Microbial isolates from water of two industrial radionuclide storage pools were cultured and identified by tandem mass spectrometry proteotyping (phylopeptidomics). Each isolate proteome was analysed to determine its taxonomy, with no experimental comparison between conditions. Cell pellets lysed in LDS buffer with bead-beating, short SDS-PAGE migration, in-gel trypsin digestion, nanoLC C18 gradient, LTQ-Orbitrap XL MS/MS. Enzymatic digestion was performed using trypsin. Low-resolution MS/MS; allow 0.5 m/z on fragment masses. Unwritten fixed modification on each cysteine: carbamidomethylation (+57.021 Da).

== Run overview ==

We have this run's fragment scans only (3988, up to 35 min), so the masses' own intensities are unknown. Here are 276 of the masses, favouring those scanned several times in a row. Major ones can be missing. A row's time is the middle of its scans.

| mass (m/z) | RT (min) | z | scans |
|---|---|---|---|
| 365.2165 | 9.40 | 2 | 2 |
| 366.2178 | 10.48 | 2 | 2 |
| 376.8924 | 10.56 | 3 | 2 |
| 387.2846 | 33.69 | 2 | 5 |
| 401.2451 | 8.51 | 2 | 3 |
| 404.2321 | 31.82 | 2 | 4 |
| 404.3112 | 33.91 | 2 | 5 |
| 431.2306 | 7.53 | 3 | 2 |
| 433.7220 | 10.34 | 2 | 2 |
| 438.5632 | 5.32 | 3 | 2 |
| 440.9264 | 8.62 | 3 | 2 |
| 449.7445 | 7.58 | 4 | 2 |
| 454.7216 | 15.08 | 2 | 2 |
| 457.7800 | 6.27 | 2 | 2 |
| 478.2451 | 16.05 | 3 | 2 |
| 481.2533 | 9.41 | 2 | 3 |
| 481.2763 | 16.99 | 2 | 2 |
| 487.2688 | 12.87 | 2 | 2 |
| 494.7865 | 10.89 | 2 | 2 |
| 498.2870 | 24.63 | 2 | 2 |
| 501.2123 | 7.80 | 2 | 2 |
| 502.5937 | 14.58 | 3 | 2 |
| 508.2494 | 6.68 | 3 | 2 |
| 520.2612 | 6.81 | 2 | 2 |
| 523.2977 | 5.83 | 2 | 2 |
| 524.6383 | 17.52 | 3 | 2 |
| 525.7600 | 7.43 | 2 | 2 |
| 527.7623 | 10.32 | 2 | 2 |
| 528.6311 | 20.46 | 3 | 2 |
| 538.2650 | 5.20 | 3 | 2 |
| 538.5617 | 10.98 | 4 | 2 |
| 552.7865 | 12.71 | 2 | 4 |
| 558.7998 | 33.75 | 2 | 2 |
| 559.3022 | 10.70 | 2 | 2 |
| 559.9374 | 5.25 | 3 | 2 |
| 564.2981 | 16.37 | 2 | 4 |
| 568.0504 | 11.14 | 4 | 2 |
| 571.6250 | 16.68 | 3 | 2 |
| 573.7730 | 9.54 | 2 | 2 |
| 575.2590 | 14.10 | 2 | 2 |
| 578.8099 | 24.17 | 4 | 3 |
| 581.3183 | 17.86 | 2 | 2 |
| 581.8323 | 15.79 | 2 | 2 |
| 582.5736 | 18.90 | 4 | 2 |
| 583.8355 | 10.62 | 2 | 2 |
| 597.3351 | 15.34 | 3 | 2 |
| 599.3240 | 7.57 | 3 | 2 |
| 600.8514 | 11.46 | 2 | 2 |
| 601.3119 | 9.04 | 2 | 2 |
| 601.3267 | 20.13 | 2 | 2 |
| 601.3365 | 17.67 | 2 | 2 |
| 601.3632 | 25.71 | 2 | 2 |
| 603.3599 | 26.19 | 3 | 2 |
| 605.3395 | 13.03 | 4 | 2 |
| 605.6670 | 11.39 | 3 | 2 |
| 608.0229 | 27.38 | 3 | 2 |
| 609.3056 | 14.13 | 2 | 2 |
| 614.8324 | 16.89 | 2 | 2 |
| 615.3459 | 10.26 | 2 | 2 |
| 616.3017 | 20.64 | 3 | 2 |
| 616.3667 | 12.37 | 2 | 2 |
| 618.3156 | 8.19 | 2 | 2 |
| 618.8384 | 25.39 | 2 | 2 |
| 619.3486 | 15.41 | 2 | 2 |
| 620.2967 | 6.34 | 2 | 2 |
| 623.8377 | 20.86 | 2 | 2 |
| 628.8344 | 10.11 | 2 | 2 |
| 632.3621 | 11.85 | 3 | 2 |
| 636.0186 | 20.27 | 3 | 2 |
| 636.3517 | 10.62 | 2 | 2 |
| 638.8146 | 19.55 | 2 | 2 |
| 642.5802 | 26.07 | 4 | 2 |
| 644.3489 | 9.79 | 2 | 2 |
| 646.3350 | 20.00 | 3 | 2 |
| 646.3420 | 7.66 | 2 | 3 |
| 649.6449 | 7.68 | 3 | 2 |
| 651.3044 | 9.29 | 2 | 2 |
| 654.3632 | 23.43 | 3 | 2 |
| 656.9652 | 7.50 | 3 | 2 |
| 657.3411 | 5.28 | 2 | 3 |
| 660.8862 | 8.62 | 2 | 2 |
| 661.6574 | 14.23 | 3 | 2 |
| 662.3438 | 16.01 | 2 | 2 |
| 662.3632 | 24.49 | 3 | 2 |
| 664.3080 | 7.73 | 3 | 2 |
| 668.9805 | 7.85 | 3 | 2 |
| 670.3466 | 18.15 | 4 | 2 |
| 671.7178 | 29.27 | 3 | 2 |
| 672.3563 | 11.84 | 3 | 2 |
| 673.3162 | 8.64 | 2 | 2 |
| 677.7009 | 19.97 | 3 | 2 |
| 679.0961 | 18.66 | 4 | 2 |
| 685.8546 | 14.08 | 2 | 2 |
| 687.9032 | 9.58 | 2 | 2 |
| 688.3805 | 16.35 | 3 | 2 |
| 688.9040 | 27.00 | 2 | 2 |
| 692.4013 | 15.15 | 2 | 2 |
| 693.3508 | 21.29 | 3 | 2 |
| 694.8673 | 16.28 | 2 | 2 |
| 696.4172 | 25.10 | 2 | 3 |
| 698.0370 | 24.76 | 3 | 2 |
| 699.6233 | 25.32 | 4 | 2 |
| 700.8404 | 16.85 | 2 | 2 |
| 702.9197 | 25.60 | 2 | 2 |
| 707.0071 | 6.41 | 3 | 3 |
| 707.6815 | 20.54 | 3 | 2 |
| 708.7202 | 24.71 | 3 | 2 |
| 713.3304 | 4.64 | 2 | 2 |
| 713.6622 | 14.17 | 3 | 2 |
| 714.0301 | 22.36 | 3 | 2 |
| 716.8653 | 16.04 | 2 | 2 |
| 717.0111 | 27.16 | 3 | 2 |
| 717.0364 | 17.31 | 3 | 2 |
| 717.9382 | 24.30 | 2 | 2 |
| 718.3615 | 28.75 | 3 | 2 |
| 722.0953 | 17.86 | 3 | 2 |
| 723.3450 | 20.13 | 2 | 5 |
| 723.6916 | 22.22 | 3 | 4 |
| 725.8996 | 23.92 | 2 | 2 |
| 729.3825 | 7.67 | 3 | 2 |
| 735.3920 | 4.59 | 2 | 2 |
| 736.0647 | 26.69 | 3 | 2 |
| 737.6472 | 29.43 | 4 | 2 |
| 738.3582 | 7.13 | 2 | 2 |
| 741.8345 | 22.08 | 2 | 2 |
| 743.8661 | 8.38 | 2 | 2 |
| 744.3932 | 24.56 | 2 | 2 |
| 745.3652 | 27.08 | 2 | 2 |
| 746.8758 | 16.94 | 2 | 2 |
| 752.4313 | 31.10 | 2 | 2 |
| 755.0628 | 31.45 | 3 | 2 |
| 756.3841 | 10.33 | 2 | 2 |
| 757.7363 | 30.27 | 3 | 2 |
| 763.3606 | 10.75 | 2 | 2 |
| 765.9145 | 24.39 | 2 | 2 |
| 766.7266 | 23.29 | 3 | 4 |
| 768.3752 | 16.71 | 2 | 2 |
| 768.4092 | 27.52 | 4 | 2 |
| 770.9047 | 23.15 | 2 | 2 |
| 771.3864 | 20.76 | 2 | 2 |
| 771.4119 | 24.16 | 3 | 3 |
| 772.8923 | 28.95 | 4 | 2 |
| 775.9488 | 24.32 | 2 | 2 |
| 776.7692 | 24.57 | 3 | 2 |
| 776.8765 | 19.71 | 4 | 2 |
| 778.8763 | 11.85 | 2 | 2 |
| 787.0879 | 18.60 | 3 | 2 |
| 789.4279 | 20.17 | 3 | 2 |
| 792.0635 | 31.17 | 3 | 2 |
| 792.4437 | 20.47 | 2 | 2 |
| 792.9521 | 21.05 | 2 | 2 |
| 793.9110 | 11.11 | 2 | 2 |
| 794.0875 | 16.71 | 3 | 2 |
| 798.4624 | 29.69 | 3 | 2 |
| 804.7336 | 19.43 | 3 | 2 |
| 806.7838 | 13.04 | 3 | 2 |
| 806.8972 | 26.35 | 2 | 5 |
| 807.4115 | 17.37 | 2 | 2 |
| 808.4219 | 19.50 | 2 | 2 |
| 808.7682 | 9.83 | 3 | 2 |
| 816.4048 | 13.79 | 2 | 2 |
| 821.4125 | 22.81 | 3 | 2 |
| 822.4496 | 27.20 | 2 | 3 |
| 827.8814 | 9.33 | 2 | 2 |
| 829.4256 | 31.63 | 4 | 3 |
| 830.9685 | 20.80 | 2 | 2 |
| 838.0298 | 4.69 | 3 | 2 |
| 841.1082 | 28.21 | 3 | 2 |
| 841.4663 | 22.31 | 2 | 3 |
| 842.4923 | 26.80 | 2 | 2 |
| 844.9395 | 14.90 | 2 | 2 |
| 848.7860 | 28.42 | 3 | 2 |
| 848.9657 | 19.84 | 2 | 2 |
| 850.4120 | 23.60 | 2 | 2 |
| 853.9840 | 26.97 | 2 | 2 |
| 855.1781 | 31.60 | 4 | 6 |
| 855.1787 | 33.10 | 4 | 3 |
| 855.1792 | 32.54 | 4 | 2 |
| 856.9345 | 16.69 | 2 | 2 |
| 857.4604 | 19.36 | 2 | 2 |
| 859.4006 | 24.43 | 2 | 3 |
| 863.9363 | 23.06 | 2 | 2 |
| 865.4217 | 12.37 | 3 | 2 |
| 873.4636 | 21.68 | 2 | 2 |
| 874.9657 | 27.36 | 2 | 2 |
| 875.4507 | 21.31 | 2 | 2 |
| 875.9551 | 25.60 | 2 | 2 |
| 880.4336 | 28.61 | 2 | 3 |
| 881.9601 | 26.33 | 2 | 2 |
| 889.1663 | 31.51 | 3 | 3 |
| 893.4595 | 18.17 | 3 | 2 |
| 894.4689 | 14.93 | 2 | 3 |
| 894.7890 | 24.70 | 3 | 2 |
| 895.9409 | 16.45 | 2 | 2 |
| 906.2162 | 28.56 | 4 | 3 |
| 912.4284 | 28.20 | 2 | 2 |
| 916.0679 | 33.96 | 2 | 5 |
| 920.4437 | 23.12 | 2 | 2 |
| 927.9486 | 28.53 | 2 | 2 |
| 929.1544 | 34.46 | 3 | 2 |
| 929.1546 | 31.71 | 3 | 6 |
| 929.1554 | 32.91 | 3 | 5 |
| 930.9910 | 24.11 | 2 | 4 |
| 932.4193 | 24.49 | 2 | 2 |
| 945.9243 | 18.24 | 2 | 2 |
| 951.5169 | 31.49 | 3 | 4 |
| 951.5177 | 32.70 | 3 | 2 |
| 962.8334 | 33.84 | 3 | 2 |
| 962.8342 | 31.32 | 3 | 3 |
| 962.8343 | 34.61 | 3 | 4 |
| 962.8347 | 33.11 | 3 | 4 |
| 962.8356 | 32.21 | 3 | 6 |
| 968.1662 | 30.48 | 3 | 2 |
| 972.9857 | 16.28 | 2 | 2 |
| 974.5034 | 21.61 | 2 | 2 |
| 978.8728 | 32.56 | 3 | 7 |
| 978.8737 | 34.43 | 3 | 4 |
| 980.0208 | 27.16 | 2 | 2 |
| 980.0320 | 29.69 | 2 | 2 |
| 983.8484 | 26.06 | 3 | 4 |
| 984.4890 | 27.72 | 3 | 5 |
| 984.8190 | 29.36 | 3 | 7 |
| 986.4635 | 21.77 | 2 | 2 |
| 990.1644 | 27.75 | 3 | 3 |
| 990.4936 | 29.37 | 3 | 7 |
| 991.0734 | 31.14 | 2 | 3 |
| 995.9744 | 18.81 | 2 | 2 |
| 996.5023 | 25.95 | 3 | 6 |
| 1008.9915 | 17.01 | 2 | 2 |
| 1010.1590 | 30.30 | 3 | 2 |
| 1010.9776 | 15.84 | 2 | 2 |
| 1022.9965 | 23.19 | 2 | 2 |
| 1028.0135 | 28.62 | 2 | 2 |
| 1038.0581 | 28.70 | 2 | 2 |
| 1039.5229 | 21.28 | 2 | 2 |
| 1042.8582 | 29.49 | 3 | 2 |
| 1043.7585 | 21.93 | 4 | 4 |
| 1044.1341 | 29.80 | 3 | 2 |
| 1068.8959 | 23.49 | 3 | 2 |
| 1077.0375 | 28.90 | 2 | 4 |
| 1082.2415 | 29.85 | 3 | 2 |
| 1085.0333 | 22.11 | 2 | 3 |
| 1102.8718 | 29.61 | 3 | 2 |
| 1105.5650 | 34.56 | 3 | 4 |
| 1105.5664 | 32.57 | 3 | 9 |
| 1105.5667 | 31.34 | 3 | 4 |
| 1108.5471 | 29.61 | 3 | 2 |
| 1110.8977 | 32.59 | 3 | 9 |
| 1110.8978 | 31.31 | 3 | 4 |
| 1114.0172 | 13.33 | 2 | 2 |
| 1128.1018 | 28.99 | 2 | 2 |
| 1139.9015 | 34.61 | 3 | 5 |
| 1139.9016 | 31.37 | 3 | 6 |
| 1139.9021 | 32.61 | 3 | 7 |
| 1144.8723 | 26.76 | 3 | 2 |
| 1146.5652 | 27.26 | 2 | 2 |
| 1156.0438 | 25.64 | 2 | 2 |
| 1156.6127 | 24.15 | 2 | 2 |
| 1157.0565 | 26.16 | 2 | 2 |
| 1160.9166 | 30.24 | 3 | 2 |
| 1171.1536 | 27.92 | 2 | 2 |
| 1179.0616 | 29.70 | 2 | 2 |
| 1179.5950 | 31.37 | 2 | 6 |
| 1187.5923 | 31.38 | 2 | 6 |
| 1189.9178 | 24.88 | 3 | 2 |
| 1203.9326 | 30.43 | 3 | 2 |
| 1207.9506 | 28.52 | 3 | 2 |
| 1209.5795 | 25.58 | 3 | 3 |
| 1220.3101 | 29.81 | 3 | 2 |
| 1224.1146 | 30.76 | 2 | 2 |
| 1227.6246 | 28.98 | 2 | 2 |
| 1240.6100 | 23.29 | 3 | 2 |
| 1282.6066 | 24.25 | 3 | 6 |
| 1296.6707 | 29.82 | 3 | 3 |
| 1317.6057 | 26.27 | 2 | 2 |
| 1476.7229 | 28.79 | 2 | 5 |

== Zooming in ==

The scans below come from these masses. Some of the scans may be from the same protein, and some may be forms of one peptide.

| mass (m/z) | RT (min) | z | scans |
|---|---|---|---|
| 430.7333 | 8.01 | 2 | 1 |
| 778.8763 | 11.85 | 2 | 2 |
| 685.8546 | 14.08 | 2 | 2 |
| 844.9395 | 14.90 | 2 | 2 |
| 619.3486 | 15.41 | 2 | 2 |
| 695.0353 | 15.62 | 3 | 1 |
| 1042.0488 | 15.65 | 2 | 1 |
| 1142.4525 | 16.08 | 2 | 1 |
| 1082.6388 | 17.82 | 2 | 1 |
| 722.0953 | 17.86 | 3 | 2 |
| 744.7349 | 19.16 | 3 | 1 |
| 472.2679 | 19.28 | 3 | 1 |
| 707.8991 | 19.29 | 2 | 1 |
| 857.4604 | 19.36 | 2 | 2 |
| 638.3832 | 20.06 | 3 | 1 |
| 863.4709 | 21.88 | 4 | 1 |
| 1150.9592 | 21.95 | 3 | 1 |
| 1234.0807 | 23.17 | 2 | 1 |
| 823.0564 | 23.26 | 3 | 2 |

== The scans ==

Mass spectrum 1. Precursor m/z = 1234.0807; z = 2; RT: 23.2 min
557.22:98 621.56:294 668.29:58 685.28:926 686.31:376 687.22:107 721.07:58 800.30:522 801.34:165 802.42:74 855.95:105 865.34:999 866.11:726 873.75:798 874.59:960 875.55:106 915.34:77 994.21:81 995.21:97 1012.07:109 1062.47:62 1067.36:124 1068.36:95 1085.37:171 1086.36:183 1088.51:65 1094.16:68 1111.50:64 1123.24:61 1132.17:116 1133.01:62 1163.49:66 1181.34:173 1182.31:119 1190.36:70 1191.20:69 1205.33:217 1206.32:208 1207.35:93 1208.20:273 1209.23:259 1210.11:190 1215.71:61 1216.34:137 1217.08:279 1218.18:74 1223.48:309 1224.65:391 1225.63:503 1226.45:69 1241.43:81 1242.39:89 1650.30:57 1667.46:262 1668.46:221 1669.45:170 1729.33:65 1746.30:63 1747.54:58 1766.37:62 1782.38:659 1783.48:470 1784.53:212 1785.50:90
ID: GFSSINDQYVDGLRDDSLYFR (0.99)
Protein: Metal-pseudopaline receptor CntO (cntO, A0ABN9HYU9, Ralstonia pickettii)
Peak assignments:
ion	m/z
y10 2+	621.56
y5-NH3	668.29
y5	685.28
y5 M+1	686.31
b7	721.07
y6	800.30
y6 M+1	801.34
y14 2+	873.75
y7	915.34
b9-H2O	994.21
b9-NH3	995.21
b9	1012.07
y18 2+	1088.51
b10-NH3	1094.16
b10	1111.50
y19 2+	1132.17
y20 2+	1205.33
parent-H2O 2+	1224.65
y10	1241.43
b15	1667.46
b15 M+1	1668.46
b16	1782.38
b16 M+1	1783.48

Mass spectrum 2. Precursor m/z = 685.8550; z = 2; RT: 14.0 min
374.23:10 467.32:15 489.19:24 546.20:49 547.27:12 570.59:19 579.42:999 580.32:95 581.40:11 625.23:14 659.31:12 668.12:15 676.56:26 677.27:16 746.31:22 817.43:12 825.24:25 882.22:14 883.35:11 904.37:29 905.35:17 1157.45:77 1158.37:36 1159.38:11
ID: NVPGVSASLGDAQR (0.99)
Protein: Metal-pseudopaline receptor CntO (cntO, A0ABN9HYU9, Ralstonia pickettii)
Peak assignments:
ion	m/z
y4	489.19
y5	546.20
y5 M+1	547.27
y12 2+	579.42
b7	625.23
y6	659.31
y7	746.31
b9	825.24
y9	904.37
y9 M+1	905.35
y12	1157.45
y12 M+1	1158.37

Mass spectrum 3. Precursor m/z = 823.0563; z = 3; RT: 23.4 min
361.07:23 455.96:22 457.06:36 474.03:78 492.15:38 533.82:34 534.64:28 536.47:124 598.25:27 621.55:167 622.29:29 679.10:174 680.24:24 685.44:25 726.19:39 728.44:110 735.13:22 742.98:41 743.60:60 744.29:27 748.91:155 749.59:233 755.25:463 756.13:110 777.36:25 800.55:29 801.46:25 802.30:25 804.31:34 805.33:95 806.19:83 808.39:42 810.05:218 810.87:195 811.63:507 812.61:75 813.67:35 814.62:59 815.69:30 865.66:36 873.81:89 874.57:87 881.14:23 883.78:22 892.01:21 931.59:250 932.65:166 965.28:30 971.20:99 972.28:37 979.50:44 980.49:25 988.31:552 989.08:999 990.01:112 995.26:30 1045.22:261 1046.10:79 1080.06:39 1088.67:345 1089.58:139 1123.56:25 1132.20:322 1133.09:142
Same neutral mass as scan 1, at another charge and at about the same time. Recurring here: that scan's y5, y14 2+, y18 2+ and y19 2+.
ID: GFSSINDQYVDGLRDDSLYFR (0.99)
Protein: Metal-pseudopaline receptor CntO (cntO, A0ABN9HYU9, Ralstonia pickettii)
Peak assignments:
ion	m/z
b5	492.15
y8 2+	536.47
y4	598.25
y10 2+ or y15 3+	621.55
y11 2+	679.10
y5	685.44
y12 2+	728.44
y19 3+	755.25
y13 2+	810.05
y14 2+	873.81
b16 2+	892.01
y15 2+	931.59
y16 2+	988.31
y17 2+	1045.22
y18 2+	1088.67
y19 2+	1132.20

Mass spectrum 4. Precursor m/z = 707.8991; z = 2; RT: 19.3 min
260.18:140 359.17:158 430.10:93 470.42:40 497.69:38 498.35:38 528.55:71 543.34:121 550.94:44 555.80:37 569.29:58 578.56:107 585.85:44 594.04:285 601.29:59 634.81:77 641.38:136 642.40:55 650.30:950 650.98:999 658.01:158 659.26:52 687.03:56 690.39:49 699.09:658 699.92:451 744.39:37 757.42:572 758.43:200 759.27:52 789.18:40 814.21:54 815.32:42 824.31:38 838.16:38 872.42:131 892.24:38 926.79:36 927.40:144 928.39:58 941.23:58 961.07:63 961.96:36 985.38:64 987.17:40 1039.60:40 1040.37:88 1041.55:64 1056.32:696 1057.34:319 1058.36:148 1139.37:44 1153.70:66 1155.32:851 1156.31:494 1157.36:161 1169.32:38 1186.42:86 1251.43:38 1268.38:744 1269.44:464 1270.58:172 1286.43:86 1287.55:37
ID: DLSNIDRIEVLK (0.99)
Protein: Metal-pseudopaline receptor CntO (cntO, A0ABN9HYU9, Ralstonia pickettii)
Peak assignments:
ion	m/z
y2	260.18
y3	359.17
b4	430.10
b5	543.34
b10 2+	578.56
y10 2+	594.04
y5	601.29
y11-H2O 2+ or b6-NH3	641.38
y11 2+	650.30
b6	658.01
parent-H2O 2+	699.09
y6	757.42
y6 M+1	758.43
b7	814.21
y7	872.42
b8	927.40
b8 M+1	928.39
y8	985.38
b9	1056.32
b9 M+1	1057.34
b10	1155.32
b10 M+1	1156.31
y10	1186.42
b11-NH3	1251.43
b11	1268.38
b11 M+1	1269.44

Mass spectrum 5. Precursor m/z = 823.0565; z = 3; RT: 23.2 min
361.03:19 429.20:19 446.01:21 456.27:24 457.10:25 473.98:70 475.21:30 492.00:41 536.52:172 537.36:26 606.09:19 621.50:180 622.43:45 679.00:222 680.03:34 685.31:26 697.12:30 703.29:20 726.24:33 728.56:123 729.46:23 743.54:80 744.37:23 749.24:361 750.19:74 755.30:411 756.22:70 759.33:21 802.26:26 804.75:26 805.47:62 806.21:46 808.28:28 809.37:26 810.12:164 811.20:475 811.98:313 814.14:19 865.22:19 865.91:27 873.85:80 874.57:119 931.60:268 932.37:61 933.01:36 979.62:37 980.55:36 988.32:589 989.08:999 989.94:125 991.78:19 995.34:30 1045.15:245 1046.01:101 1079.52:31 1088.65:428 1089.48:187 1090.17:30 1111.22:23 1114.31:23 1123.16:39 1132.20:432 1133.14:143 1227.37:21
Same precursor as scan 3 and at about the same time. The peaks in common include that scan's y13 2+, y14 2+, y15 2+, y16 2+, y17 2+, y18 2+, y19 2+ and y19 3+.
ID: GFSSINDQYVDGLRDDSLYFR (0.99)
Protein: Metal-pseudopaline receptor CntO (cntO, A0ABN9HYU9, Ralstonia pickettii)
Peak assignments:
ion	m/z
y8 2+	536.52
y10 2+ or y15 3+	621.50
y11 2+	679.00
y5	685.31
b7-H2O	703.29
y12 2+	728.56
y19 3+	755.30
y13 2+	810.12
y14 2+	873.85
y15 2+	931.60
y16 2+	988.32
y17 2+	1045.15
y18 2+	1088.65
y19 2+	1132.20

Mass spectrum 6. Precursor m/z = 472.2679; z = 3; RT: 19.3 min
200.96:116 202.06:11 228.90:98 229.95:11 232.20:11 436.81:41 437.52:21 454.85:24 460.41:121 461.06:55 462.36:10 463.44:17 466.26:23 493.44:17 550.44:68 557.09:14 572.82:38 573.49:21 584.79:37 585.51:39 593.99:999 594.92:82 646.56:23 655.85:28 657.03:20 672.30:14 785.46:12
ID: DLSNIDRIEVLK (0.90)
Protein: Metal-pseudopaline receptor CntO (cntO, A0ABN9HYU9, Ralstonia pickettii)
Peak assignments:
ion	m/z
a2	200.96
b2	228.90
y7 2+	436.81
y9 2+	550.44
y10-H2O 2+	584.79
y10 2+	593.99

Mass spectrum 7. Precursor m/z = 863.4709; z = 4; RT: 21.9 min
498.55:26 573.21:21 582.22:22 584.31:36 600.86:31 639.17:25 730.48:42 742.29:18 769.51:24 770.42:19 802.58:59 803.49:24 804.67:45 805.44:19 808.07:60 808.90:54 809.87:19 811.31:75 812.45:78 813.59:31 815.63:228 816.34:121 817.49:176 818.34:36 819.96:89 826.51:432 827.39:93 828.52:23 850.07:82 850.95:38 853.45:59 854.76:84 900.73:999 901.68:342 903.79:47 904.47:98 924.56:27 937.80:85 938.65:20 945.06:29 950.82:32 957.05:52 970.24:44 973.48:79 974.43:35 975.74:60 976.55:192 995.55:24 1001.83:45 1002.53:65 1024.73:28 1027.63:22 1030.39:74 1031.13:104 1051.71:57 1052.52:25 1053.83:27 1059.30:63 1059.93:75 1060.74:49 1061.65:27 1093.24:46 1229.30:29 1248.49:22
ID: SSTSYDTPIANTATKIPVPLREIPQSVNVVPR (0.99)
Protein: Metal-pseudopaline receptor CntO (cntO, A0ABN9HYU9, Ralstonia pickettii)
Peak assignments:
ion	m/z
y5	584.31
b7	742.29
b16-H2O 2+	817.49
b16 2+	826.51
y16 2+	900.73
y26 3+	937.80
y9	995.55

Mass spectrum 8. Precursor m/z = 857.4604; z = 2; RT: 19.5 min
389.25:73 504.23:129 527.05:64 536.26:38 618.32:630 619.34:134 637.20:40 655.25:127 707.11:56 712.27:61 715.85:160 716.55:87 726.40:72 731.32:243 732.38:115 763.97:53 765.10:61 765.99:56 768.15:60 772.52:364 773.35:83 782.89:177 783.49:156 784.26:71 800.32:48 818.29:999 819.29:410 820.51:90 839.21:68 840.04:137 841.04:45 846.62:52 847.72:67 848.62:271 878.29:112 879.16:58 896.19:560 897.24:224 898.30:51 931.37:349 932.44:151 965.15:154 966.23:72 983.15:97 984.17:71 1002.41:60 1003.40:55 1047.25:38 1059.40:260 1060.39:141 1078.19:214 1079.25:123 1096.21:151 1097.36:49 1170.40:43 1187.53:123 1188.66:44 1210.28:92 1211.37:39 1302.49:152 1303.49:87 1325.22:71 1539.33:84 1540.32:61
ID: AVIQDQGALSINDTLR (0.99)
Protein: Metal-pseudopaline receptor CntO (cntO, A0ABN9HYU9, Ralstonia pickettii)
Peak assignments:
ion	m/z
y3	389.25
y4	504.23
b5	527.05
y5	618.32
y5 M+1	619.34
b6-H2O	637.20
b6	655.25
b7	712.27
y13 2+	715.85
y6	731.32
y6 M+1	732.38
y14 2+	772.52
b8	783.49
y7-H2O	800.32
y7	818.29
y7 M+1	819.29
parent-H2O 2+	848.62
b9-H2O	878.29
b9-H2O M+1	879.16
b9	896.19
b9 M+1	897.24
y8	931.37
y8 M+1	932.44
b10	983.15
b10 M+1	984.17
y9	1002.41
y10	1059.40
y10 M+1	1060.39
y11-NH3	1170.40
y11	1187.53
y11 M+1	1188.66
b12	1210.28
b12 M+1	1211.37
y12	1302.49
y12 M+1	1303.49

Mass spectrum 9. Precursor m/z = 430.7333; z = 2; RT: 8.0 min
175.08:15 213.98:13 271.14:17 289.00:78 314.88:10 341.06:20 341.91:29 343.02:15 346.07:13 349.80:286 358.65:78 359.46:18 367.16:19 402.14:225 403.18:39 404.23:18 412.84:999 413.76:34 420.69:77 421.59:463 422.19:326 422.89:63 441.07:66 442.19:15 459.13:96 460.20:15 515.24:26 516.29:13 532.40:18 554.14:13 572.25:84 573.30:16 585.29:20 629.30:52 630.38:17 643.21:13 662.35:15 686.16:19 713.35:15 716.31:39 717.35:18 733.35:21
ID: GSSGGIINR (0.99)
Protein: Metal-pseudopaline receptor CntO (cntO, A0ABN9HYU9, Ralstonia pickettii)
Peak assignments:
ion	m/z
y7-H2O 2+	349.80
y7 2+	358.65
y3	402.14
y3 M+1	403.18
parent-H2O 2+	421.59
b6-H2O	441.07
b6-H2O M+1	442.19
b6	459.13
b6 M+1	460.20
y4	515.24
y5 or b7	572.25
y6	629.30
y6 M+1	630.38
y7	716.31
y7 M+1	717.35

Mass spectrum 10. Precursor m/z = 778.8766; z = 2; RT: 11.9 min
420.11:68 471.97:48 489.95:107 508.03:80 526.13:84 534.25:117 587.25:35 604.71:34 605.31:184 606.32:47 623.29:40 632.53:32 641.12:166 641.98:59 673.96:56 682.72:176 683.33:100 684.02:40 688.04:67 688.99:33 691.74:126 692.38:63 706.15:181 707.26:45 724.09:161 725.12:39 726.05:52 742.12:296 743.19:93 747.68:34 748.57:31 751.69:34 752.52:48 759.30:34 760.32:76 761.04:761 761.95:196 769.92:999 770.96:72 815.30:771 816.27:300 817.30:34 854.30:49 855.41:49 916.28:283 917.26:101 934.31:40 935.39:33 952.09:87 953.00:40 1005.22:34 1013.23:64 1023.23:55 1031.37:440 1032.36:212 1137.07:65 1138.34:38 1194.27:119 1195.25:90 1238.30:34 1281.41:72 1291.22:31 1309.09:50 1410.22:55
ID: SSTSYDTPIANTATK (0.99)
Protein: Metal-pseudopaline receptor CntO (cntO, A0ABN9HYU9, Ralstonia pickettii)
Peak assignments:
ion	m/z
y4	420.11
b5-H2O	508.03
b5	526.13
y5	534.25
y6-H2O	587.25
y6	605.31
y6 M+1	606.32
b6	641.12
b6 M+1	641.98
y13-H2O 2+	682.72
y13 2+	691.74
b7-H2O	724.09
b7-H2O M+1	725.12
b7	742.12
b7 M+1	743.19
parent-H2O 2+	769.92
y8	815.30
y8 M+1	816.27
y9	916.28
y9 M+1	917.26
b9-H2O	934.31
b9	952.09
b9 M+1	953.00
b10-H2O	1005.22
y10-H2O	1013.23
b10	1023.23
y10	1031.37
y10 M+1	1032.36
y11	1194.27
y11 M+1	1195.25
b12	1238.30

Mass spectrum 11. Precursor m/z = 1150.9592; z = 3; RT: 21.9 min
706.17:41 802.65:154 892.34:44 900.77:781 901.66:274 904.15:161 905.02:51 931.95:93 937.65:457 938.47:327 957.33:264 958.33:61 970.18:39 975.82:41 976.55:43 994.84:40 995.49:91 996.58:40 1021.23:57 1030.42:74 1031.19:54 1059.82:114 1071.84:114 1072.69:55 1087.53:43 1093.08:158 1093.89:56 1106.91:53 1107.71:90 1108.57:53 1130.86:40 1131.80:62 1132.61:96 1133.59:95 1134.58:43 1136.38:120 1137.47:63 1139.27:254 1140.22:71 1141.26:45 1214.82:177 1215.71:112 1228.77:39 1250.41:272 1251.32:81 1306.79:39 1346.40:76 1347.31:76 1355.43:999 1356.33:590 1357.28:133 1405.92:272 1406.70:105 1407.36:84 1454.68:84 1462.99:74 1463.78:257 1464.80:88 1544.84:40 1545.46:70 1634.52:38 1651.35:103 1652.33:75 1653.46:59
The same neutral mass as scan 7, in a different charge state and at about the same time. Recurring here: that scan's y9, y16 2+ and y26 3+.
ID: SSTSYDTPIANTATKIPVPLREIPQSVNVVPR (0.99)
Protein: Metal-pseudopaline receptor CntO (cntO, A0ABN9HYU9, Ralstonia pickettii)
Peak assignments:
ion	m/z
y14 2+	802.65
y16 2+	900.77
y25 3+	904.15
y26 3+	937.65
y17 2+	957.33
y9	995.49
y9 M+1	996.58
y19 2+	1071.84
b31 3+ or y30 3+	1093.08
y22 2+	1214.82
b23 2+	1228.77
y23 2+	1250.41
y24 2+	1306.79
y25 2+	1355.43
y26 2+	1405.92
y27 2+	1463.78
y28 2+	1544.84

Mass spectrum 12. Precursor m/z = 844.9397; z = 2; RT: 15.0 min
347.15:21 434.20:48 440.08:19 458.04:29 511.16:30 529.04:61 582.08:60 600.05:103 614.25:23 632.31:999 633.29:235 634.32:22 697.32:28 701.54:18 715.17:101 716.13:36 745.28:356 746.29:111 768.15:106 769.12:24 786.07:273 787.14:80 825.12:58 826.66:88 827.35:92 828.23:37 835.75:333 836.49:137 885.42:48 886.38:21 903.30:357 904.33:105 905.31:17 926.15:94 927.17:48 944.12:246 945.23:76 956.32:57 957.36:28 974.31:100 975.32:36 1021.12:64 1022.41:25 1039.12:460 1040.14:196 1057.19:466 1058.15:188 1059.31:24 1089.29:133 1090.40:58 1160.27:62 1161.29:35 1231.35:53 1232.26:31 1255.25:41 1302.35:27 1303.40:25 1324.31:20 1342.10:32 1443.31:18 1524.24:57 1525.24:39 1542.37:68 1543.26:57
ID: ADTVAAADAGTLPTSTVK (0.99)
Protein: Metal-pseudopaline receptor CntO (cntO, A0ABN9HYU9, Ralstonia pickettii)
Peak assignments:
ion	m/z
y3	347.15
y4	434.20
b5-H2O	440.08
b5	458.04
b6-H2O	511.16
b6	529.04
b7-H2O	582.08
b7	600.05
y6-H2O	614.25
y6	632.31
y6 M+1	633.29
b8	715.17
b8 M+1	716.13
y7	745.28
y7 M+1	746.29
b9-H2O	768.15
b9-H2O M+1	769.12
b9	786.07
b9 M+1	787.14
b10-H2O	825.12
parent-H2O 2+	835.75
y9-H2O	885.42
y9	903.30
y9 M+1	904.33
b11-H2O	926.15
b11-H2O M+1	927.17
b11	944.12
b11 M+1	945.23
y10-H2O	956.32
y10	974.31
y10 M+1	975.32
b12-H2O	1039.12
b12-H2O M+1	1040.14
b12	1057.19
b12 M+1	1058.15
y11	1089.29
y11 M+1	1090.40
y12	1160.27
y12 M+1	1161.29
y13	1231.35
y13 M+1	1232.26
b14	1255.25
y14	1302.35
y14 M+1	1303.40
b15-H2O	1324.31
b17	1542.37
b17 M+1	1543.26

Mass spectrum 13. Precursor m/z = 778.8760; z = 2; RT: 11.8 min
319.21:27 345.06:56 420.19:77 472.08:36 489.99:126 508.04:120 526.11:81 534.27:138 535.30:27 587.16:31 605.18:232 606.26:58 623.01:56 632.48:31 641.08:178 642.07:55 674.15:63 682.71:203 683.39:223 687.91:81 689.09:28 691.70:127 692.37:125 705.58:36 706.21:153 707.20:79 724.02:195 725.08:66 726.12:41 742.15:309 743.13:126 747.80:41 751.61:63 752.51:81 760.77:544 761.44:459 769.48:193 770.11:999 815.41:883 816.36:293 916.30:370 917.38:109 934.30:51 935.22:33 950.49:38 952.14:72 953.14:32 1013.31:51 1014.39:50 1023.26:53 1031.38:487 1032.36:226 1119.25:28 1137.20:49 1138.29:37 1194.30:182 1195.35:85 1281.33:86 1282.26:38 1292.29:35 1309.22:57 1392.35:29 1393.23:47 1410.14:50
The same precursor as scan 10 and at about the same time. The peaks in common include scan 10's y4, y5, y6, y8, y9, y10, y11 and y13 2+.
ID: SSTSYDTPIANTATK (0.99)
Protein: Metal-pseudopaline receptor CntO (cntO, A0ABN9HYU9, Ralstonia pickettii)
Peak assignments:
ion	m/z
y3	319.21
b4-H2O	345.06
y4	420.19
b5-H2O	508.04
b5	526.11
y5	534.27
y5 M+1	535.30
y6-H2O	587.16
y6	605.18
y6 M+1	606.26
b6-H2O	623.01
b6	641.08
b6 M+1	642.07
y13-H2O 2+	682.71
y13 2+	691.70
b7-H2O	724.02
b7-H2O M+1	725.08
b7	742.15
b7 M+1	743.13
parent-H2O 2+	770.11
y8	815.41
y8 M+1	816.36
y9	916.30
y9 M+1	917.38
b9-H2O	934.30
b9-H2O M+1	935.22
b9	952.14
b9 M+1	953.14
y10-H2O	1013.31
b10	1023.26
y10	1031.38
y10 M+1	1032.36
b11-H2O	1119.25
b11	1137.20
b11 M+1	1138.29
y11	1194.30
y11 M+1	1195.35
y12	1281.33
y12 M+1	1282.26
b13-NH3	1292.29
b14-H2O	1392.35

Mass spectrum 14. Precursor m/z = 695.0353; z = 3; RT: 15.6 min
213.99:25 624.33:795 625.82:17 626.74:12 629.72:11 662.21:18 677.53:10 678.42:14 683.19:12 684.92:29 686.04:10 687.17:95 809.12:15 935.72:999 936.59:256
ID: NVPGVSASLGDAQRDQVTIR (0.90)
Protein: Metal-pseudopaline receptor CntO (cntO, A0ABN9HYU9, Ralstonia pickettii)
Peak assignments:
ion	m/z
b2	213.99
y18 3+	624.33
y18 2+	935.72

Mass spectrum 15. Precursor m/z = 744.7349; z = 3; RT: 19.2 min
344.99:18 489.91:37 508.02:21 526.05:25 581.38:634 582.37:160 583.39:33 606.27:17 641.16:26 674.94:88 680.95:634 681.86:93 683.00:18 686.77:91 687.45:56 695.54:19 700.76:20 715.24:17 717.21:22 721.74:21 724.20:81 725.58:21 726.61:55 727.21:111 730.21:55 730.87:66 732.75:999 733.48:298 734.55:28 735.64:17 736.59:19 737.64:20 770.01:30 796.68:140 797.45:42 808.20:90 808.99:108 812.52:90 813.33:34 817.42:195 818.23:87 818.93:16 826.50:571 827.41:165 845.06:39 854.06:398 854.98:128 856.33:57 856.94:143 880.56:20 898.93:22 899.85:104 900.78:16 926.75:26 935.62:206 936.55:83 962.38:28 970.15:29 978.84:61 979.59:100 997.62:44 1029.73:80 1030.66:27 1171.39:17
Against scan 11, this peptide measures about 1218.67 Da lighter. Shifted by that mass, divided by the ion's charge: scan 11's y26 2+ to 796.68 (y15 2+ here), y27 2+ to 854.06 (y16 2+ here), y28 2+ to 935.62 (y17 2+ here).
ID: SSTSYDTPIANTATKIPVPLR (0.90)
Protein: Metal-pseudopaline receptor CntO (cntO, A0ABN9HYU9, Ralstonia pickettii)
Peak assignments:
ion	m/z
y5	581.38
y5 M+1	582.37
y19-H2O 3+	680.95
y19 3+	686.77
b7-H2O	724.20
b15 2+	770.01
y15 2+	796.68
b16-H2O 2+	817.42
b16 2+	826.50
y16 2+	854.06
y17 2+	935.62

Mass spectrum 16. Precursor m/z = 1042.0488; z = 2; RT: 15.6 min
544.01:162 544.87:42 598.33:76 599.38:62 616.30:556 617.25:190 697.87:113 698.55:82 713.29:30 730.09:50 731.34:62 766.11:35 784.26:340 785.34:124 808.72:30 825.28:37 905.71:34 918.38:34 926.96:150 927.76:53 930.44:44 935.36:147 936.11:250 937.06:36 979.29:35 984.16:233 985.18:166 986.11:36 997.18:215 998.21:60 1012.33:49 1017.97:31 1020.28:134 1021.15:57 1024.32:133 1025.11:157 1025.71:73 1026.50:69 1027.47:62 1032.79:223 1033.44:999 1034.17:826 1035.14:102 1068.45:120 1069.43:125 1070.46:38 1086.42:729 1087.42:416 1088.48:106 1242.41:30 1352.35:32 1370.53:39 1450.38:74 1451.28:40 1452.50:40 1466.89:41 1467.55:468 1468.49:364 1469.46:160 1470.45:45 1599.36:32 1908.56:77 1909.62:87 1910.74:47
ID: NVPGVSASLGDAQRDQVTIR (0.99)
Protein: Metal-pseudopaline receptor CntO (cntO, A0ABN9HYU9, Ralstonia pickettii)
Peak assignments:
ion	m/z
y5-H2O	598.33
y5	616.30
y5 M+1	617.25
y6-H2O	713.29
y6	731.34
y15 2+	808.72
b9	825.28
y18 2+	935.36
b11-H2O	979.29
b11	997.18
b11 M+1	998.21
parent-H2O 2+	1032.79
b12	1068.45
y9-NH3	1069.43
y9-NH3 M+1	1070.46
y9	1086.42
y9 M+1	1087.42
b15	1467.55
b15 M+1	1468.49

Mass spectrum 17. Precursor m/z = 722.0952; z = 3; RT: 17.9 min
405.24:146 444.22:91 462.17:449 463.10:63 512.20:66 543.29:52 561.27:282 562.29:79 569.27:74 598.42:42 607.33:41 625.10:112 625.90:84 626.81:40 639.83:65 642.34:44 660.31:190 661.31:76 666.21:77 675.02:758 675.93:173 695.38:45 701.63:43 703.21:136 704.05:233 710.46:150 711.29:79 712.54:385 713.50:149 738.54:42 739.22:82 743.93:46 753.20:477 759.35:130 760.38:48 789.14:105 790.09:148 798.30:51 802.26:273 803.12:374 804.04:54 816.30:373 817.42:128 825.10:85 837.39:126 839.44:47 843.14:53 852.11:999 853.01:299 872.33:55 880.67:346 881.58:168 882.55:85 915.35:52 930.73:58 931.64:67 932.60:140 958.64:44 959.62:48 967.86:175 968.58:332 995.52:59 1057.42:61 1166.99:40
ID: VTKKPLATPLAEVGVVVGTER (0.99)
Protein: Metal-pseudopaline receptor CntO (cntO, A0ABN9HYU9, Ralstonia pickettii)
Peak assignments:
ion	m/z
y3	405.24
y4-H2O or b13-H2O 3+	444.22
y4	462.17
y4 M+1	463.10
y5-H2O	543.29
y5	561.27
y5 M+1	562.29
y6-H2O	642.34
y6	660.31
y6 M+1	661.31
b13 2+	675.02
b14 2+	703.21
a7	710.46
b7	738.54
b15-H2O 2+	743.93
b15 2+	753.20
y7	759.35
y7 M+1	760.38
y8-H2O	798.30
b16 2+	802.26
y8	816.30
y8 M+1	817.42
b8	839.44
b17 2+	852.11
b18 2+	880.67
b20 2+	995.52

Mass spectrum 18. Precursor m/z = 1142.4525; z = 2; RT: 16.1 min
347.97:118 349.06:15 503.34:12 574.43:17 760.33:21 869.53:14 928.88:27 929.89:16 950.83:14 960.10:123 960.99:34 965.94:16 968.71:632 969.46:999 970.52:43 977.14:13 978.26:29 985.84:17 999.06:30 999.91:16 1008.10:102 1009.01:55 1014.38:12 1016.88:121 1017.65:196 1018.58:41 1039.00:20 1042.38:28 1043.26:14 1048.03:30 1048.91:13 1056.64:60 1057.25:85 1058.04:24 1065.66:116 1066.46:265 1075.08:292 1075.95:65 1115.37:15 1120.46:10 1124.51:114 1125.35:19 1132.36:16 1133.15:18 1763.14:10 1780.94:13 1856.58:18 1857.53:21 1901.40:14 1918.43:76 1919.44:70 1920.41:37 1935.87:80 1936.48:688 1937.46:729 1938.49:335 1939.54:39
ID: not identified

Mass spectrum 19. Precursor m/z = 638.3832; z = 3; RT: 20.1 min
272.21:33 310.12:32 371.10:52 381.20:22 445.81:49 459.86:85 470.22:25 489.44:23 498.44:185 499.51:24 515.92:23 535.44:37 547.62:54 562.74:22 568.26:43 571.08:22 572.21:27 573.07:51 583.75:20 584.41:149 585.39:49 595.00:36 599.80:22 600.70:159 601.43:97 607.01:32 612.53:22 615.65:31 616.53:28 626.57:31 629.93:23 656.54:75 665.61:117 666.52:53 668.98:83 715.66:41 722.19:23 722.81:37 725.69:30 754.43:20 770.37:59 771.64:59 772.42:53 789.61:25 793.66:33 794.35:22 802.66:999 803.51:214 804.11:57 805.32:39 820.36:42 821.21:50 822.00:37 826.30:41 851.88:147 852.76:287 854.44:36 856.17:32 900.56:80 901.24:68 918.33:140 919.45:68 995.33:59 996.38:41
Relative to scan 11, this peptide measures about 1537.73 Da lighter. The peaks in common include that scan's y9 and y14 2+. Moved by the same mass, divided by the ion's charge: that scan's b23 2+ to 459.86 (b8 2+ here).
ID: IPVPLREIPQSVNVVPR (0.99)
Protein: Metal-pseudopaline receptor CntO (cntO, A0ABN9HYU9, Ralstonia pickettii)
Peak assignments:
ion	m/z
b3	310.12
y3	371.10
b8 2+	459.86
y4	470.22
y9 2+	498.44
y5	584.41
y5 M+1	585.39
y16 3+	600.70
b12 2+	665.61
y7	770.37
y14 2+	802.66
y15 2+	851.88
b8	918.33
b8 M+1	919.45
y9	995.33
y9 M+1	996.38

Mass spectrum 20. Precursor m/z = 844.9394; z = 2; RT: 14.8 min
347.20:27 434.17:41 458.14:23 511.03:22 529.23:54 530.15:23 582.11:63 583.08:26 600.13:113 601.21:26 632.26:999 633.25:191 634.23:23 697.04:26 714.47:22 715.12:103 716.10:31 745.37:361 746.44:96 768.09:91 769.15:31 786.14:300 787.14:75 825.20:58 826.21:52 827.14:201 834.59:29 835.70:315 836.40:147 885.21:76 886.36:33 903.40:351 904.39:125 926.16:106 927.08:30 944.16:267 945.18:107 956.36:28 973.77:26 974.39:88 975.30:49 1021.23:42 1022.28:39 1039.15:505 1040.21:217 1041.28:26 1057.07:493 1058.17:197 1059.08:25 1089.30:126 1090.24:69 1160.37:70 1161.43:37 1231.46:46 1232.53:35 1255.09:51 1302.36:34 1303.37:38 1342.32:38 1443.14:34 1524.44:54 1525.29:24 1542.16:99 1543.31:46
Same precursor as scan 12 and at about the same time. Shared peaks include that scan's y4, y6, y7, y9, y10, y11, y12 and y13.
ID: ADTVAAADAGTLPTSTVK (0.99)
Protein: Metal-pseudopaline receptor CntO (cntO, A0ABN9HYU9, Ralstonia pickettii)
Peak assignments:
ion	m/z
y3	347.20
y4	434.17
b5	458.14
b6-H2O	511.03
b6	529.23
b6 M+1	530.15
b7-H2O	582.11
b7-H2O M+1	583.08
b7	600.13
b7 M+1	601.21
y6	632.26
y6 M+1	633.25
b8-H2O	697.04
b8	715.12
b8 M+1	716.10
y7	745.37
y7 M+1	746.44
b9-H2O	768.09
b9-H2O M+1	769.15
b9	786.14
b9 M+1	787.14
b10-H2O	825.20
parent-H2O 2+	835.70
y9-H2O	885.21
y9	903.40
y9 M+1	904.39
b11-H2O	926.16
b11-H2O M+1	927.08
b11	944.16
b11 M+1	945.18
y10-H2O	956.36
y10	974.39
y10 M+1	975.30
b12	1057.07
b12 M+1	1058.17
y11	1089.30
y11 M+1	1090.24
y12	1160.37
y12 M+1	1161.43
y13	1231.46
y13 M+1	1232.53
b15	1342.32
b17-H2O	1524.44
b17-H2O M+1	1525.29

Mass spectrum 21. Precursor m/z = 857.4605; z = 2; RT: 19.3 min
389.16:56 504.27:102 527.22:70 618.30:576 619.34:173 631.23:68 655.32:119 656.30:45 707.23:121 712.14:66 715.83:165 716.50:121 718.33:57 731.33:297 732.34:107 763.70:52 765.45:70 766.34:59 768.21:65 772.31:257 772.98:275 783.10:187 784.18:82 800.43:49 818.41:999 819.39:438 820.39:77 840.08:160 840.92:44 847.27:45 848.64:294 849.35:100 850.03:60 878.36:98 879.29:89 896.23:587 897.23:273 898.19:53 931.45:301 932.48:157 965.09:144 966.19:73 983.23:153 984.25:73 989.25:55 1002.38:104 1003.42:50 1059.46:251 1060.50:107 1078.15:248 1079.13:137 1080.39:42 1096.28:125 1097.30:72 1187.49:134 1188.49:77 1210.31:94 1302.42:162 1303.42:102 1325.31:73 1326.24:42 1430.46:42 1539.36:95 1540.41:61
The same precursor as scan 8 and at about the same time. Recurring here: that scan's y7, y8, y9, y10, y11, y12, y13 2+ and y14 2+.
ID: AVIQDQGALSINDTLR (0.99)
Protein: Metal-pseudopaline receptor CntO (cntO, A0ABN9HYU9, Ralstonia pickettii)
Peak assignments:
ion	m/z
y3	389.16
y4	504.27
b5	527.22
y5	618.30
y5 M+1	619.34
b6	655.32
b6 M+1	656.30
b7	712.14
y13 2+	715.83
y6	731.33
y6 M+1	732.34
b8-H2O	765.45
y14 2+	772.31
b8	783.10
b8 M+1	784.18
y7-H2O	800.43
y7	818.41
y7 M+1	819.39
parent-H2O 2+	848.64
b9-H2O	878.36
b9	896.23
b9 M+1	897.23
y8	931.45
y8 M+1	932.48
b10	983.23
b10 M+1	984.25
y9	1002.38
y9 M+1	1003.42
y10	1059.46
y10 M+1	1060.50
b11	1096.28
b11 M+1	1097.30
y11	1187.49
y11 M+1	1188.49
b12	1210.31
y12	1302.42
y12 M+1	1303.42
y13	1430.46

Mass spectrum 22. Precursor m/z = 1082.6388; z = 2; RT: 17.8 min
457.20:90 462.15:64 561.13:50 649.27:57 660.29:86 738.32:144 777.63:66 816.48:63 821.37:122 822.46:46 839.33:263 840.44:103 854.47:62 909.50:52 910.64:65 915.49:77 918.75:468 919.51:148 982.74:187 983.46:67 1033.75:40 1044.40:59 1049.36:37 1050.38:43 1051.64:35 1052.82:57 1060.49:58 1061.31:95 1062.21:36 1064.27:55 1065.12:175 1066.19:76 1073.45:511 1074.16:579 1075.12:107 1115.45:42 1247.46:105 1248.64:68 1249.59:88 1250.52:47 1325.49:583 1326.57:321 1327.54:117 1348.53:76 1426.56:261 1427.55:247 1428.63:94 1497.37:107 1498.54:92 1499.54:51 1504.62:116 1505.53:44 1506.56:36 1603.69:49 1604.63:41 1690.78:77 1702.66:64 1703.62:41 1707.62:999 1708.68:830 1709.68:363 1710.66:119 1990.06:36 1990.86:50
Same neutral mass as scan 17, in a different charge state and at about the same time. Shared peaks include scan 17's b7, b8, y4, y5, y6 and y8.
ID: VTKKPLATPLAEVGVVVGTER (0.99)
Protein: Metal-pseudopaline receptor CntO (cntO, A0ABN9HYU9, Ralstonia pickettii)
Peak assignments:
ion	m/z
b4	457.20
y4	462.15
y5	561.13
b6-H2O	649.27
y6	660.29
b7	738.32
y8	816.48
b8-H2O	821.37
b8	839.33
b8 M+1	840.44
y17 2+	854.47
y18-H2O 2+	909.50
y9	915.49
y18 2+	918.75
y19 2+	982.74
y10	1044.40
b10	1049.36
parent-H2O 2+	1073.45
y11	1115.45
b12	1249.59
b12 M+1	1250.52
y13	1325.49
y13 M+1	1326.57
b13	1348.53
y14	1426.56
y14 M+1	1427.55
y15	1497.37
y15 M+1	1498.54
b15	1504.62
b15 M+1	1505.53
b16	1603.69
b16 M+1	1604.63
y17-NH3	1690.78
b17	1702.66
b17 M+1	1703.62
y17	1707.62
y17 M+1	1708.68
b20	1990.06

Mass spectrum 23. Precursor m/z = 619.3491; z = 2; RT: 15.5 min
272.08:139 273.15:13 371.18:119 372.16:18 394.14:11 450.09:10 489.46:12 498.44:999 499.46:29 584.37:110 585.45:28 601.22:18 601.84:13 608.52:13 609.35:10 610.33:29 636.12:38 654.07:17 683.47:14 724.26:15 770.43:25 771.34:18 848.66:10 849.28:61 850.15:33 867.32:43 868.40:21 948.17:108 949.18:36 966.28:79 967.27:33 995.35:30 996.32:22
Relative to scan 19, this peptide measures about 675.44 Da lighter. Shared peaks include that scan's y3, y5, y7, y9 and y9 2+.
ID: EIPQSVNVVPR (0.99)
Protein: Metal-pseudopaline receptor CntO (cntO, A0ABN9HYU9, Ralstonia pickettii)
Peak assignments:
ion	m/z
y2	272.08
y3	371.18
y3 M+1	372.16
y9 2+	498.44
y5	584.37
y5 M+1	585.45
parent-H2O 2+	610.33
b6-H2O	636.12
y7	770.43
b8-H2O	849.28
b8-H2O M+1	850.15
b8	867.32
b8 M+1	868.40
b9	966.28
b9 M+1	967.27
y9	995.35
y9 M+1	996.32

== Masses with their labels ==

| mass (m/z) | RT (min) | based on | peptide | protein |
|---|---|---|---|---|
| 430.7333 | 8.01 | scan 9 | GSSGGIINR | cntO |
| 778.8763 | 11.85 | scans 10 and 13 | SSTSYDTPIANTATK | cntO |
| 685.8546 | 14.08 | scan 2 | NVPGVSASLGDAQR | cntO |
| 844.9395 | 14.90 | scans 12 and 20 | ADTVAAADAGTLPTSTVK | cntO |
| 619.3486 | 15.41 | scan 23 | EIPQSVNVVPR | cntO |
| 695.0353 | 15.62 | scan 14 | NVPGVSASLGDAQRDQVTIR | cntO |
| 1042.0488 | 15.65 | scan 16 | NVPGVSASLGDAQRDQVTIR | cntO |
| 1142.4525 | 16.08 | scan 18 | not assigned | - |
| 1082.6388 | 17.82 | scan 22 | VTKKPLATPLAEVGVVVGTER | cntO |
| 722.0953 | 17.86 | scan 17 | VTKKPLATPLAEVGVVVGTER | cntO |
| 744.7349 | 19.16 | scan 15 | SSTSYDTPIANTATKIPVPLR | cntO |
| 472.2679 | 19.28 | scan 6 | DLSNIDRIEVLK | cntO |
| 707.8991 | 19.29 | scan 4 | DLSNIDRIEVLK | cntO |
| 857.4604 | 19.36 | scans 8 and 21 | AVIQDQGALSINDTLR | cntO |
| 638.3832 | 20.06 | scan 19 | IPVPLREIPQSVNVVPR | cntO |
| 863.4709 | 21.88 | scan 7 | SSTSYDTPIANTATKIPVPLREIPQSVNVVPR | cntO |
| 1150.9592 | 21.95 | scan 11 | SSTSYDTPIANTATKIPVPLREIPQSVNVVPR | cntO |
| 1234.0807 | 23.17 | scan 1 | GFSSINDQYVDGLRDDSLYFR | cntO |
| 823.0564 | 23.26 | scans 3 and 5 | GFSSINDQYVDGLRDDSLYFR | cntO |

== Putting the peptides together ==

- Scans 1, 2, 3, 4, 5, 6, 7, 8, 9, 10, 11, 12, 13, 14, 15, 16, 17, 19, 20, 21, 22 and 23: 13 peptides of Metal-pseudopaline receptor CntO (cntO, A0ABN9HYU9, Ralstonia pickettii). These scans cover residues 25-42, 46-146 and 156-185 of its 706 residues.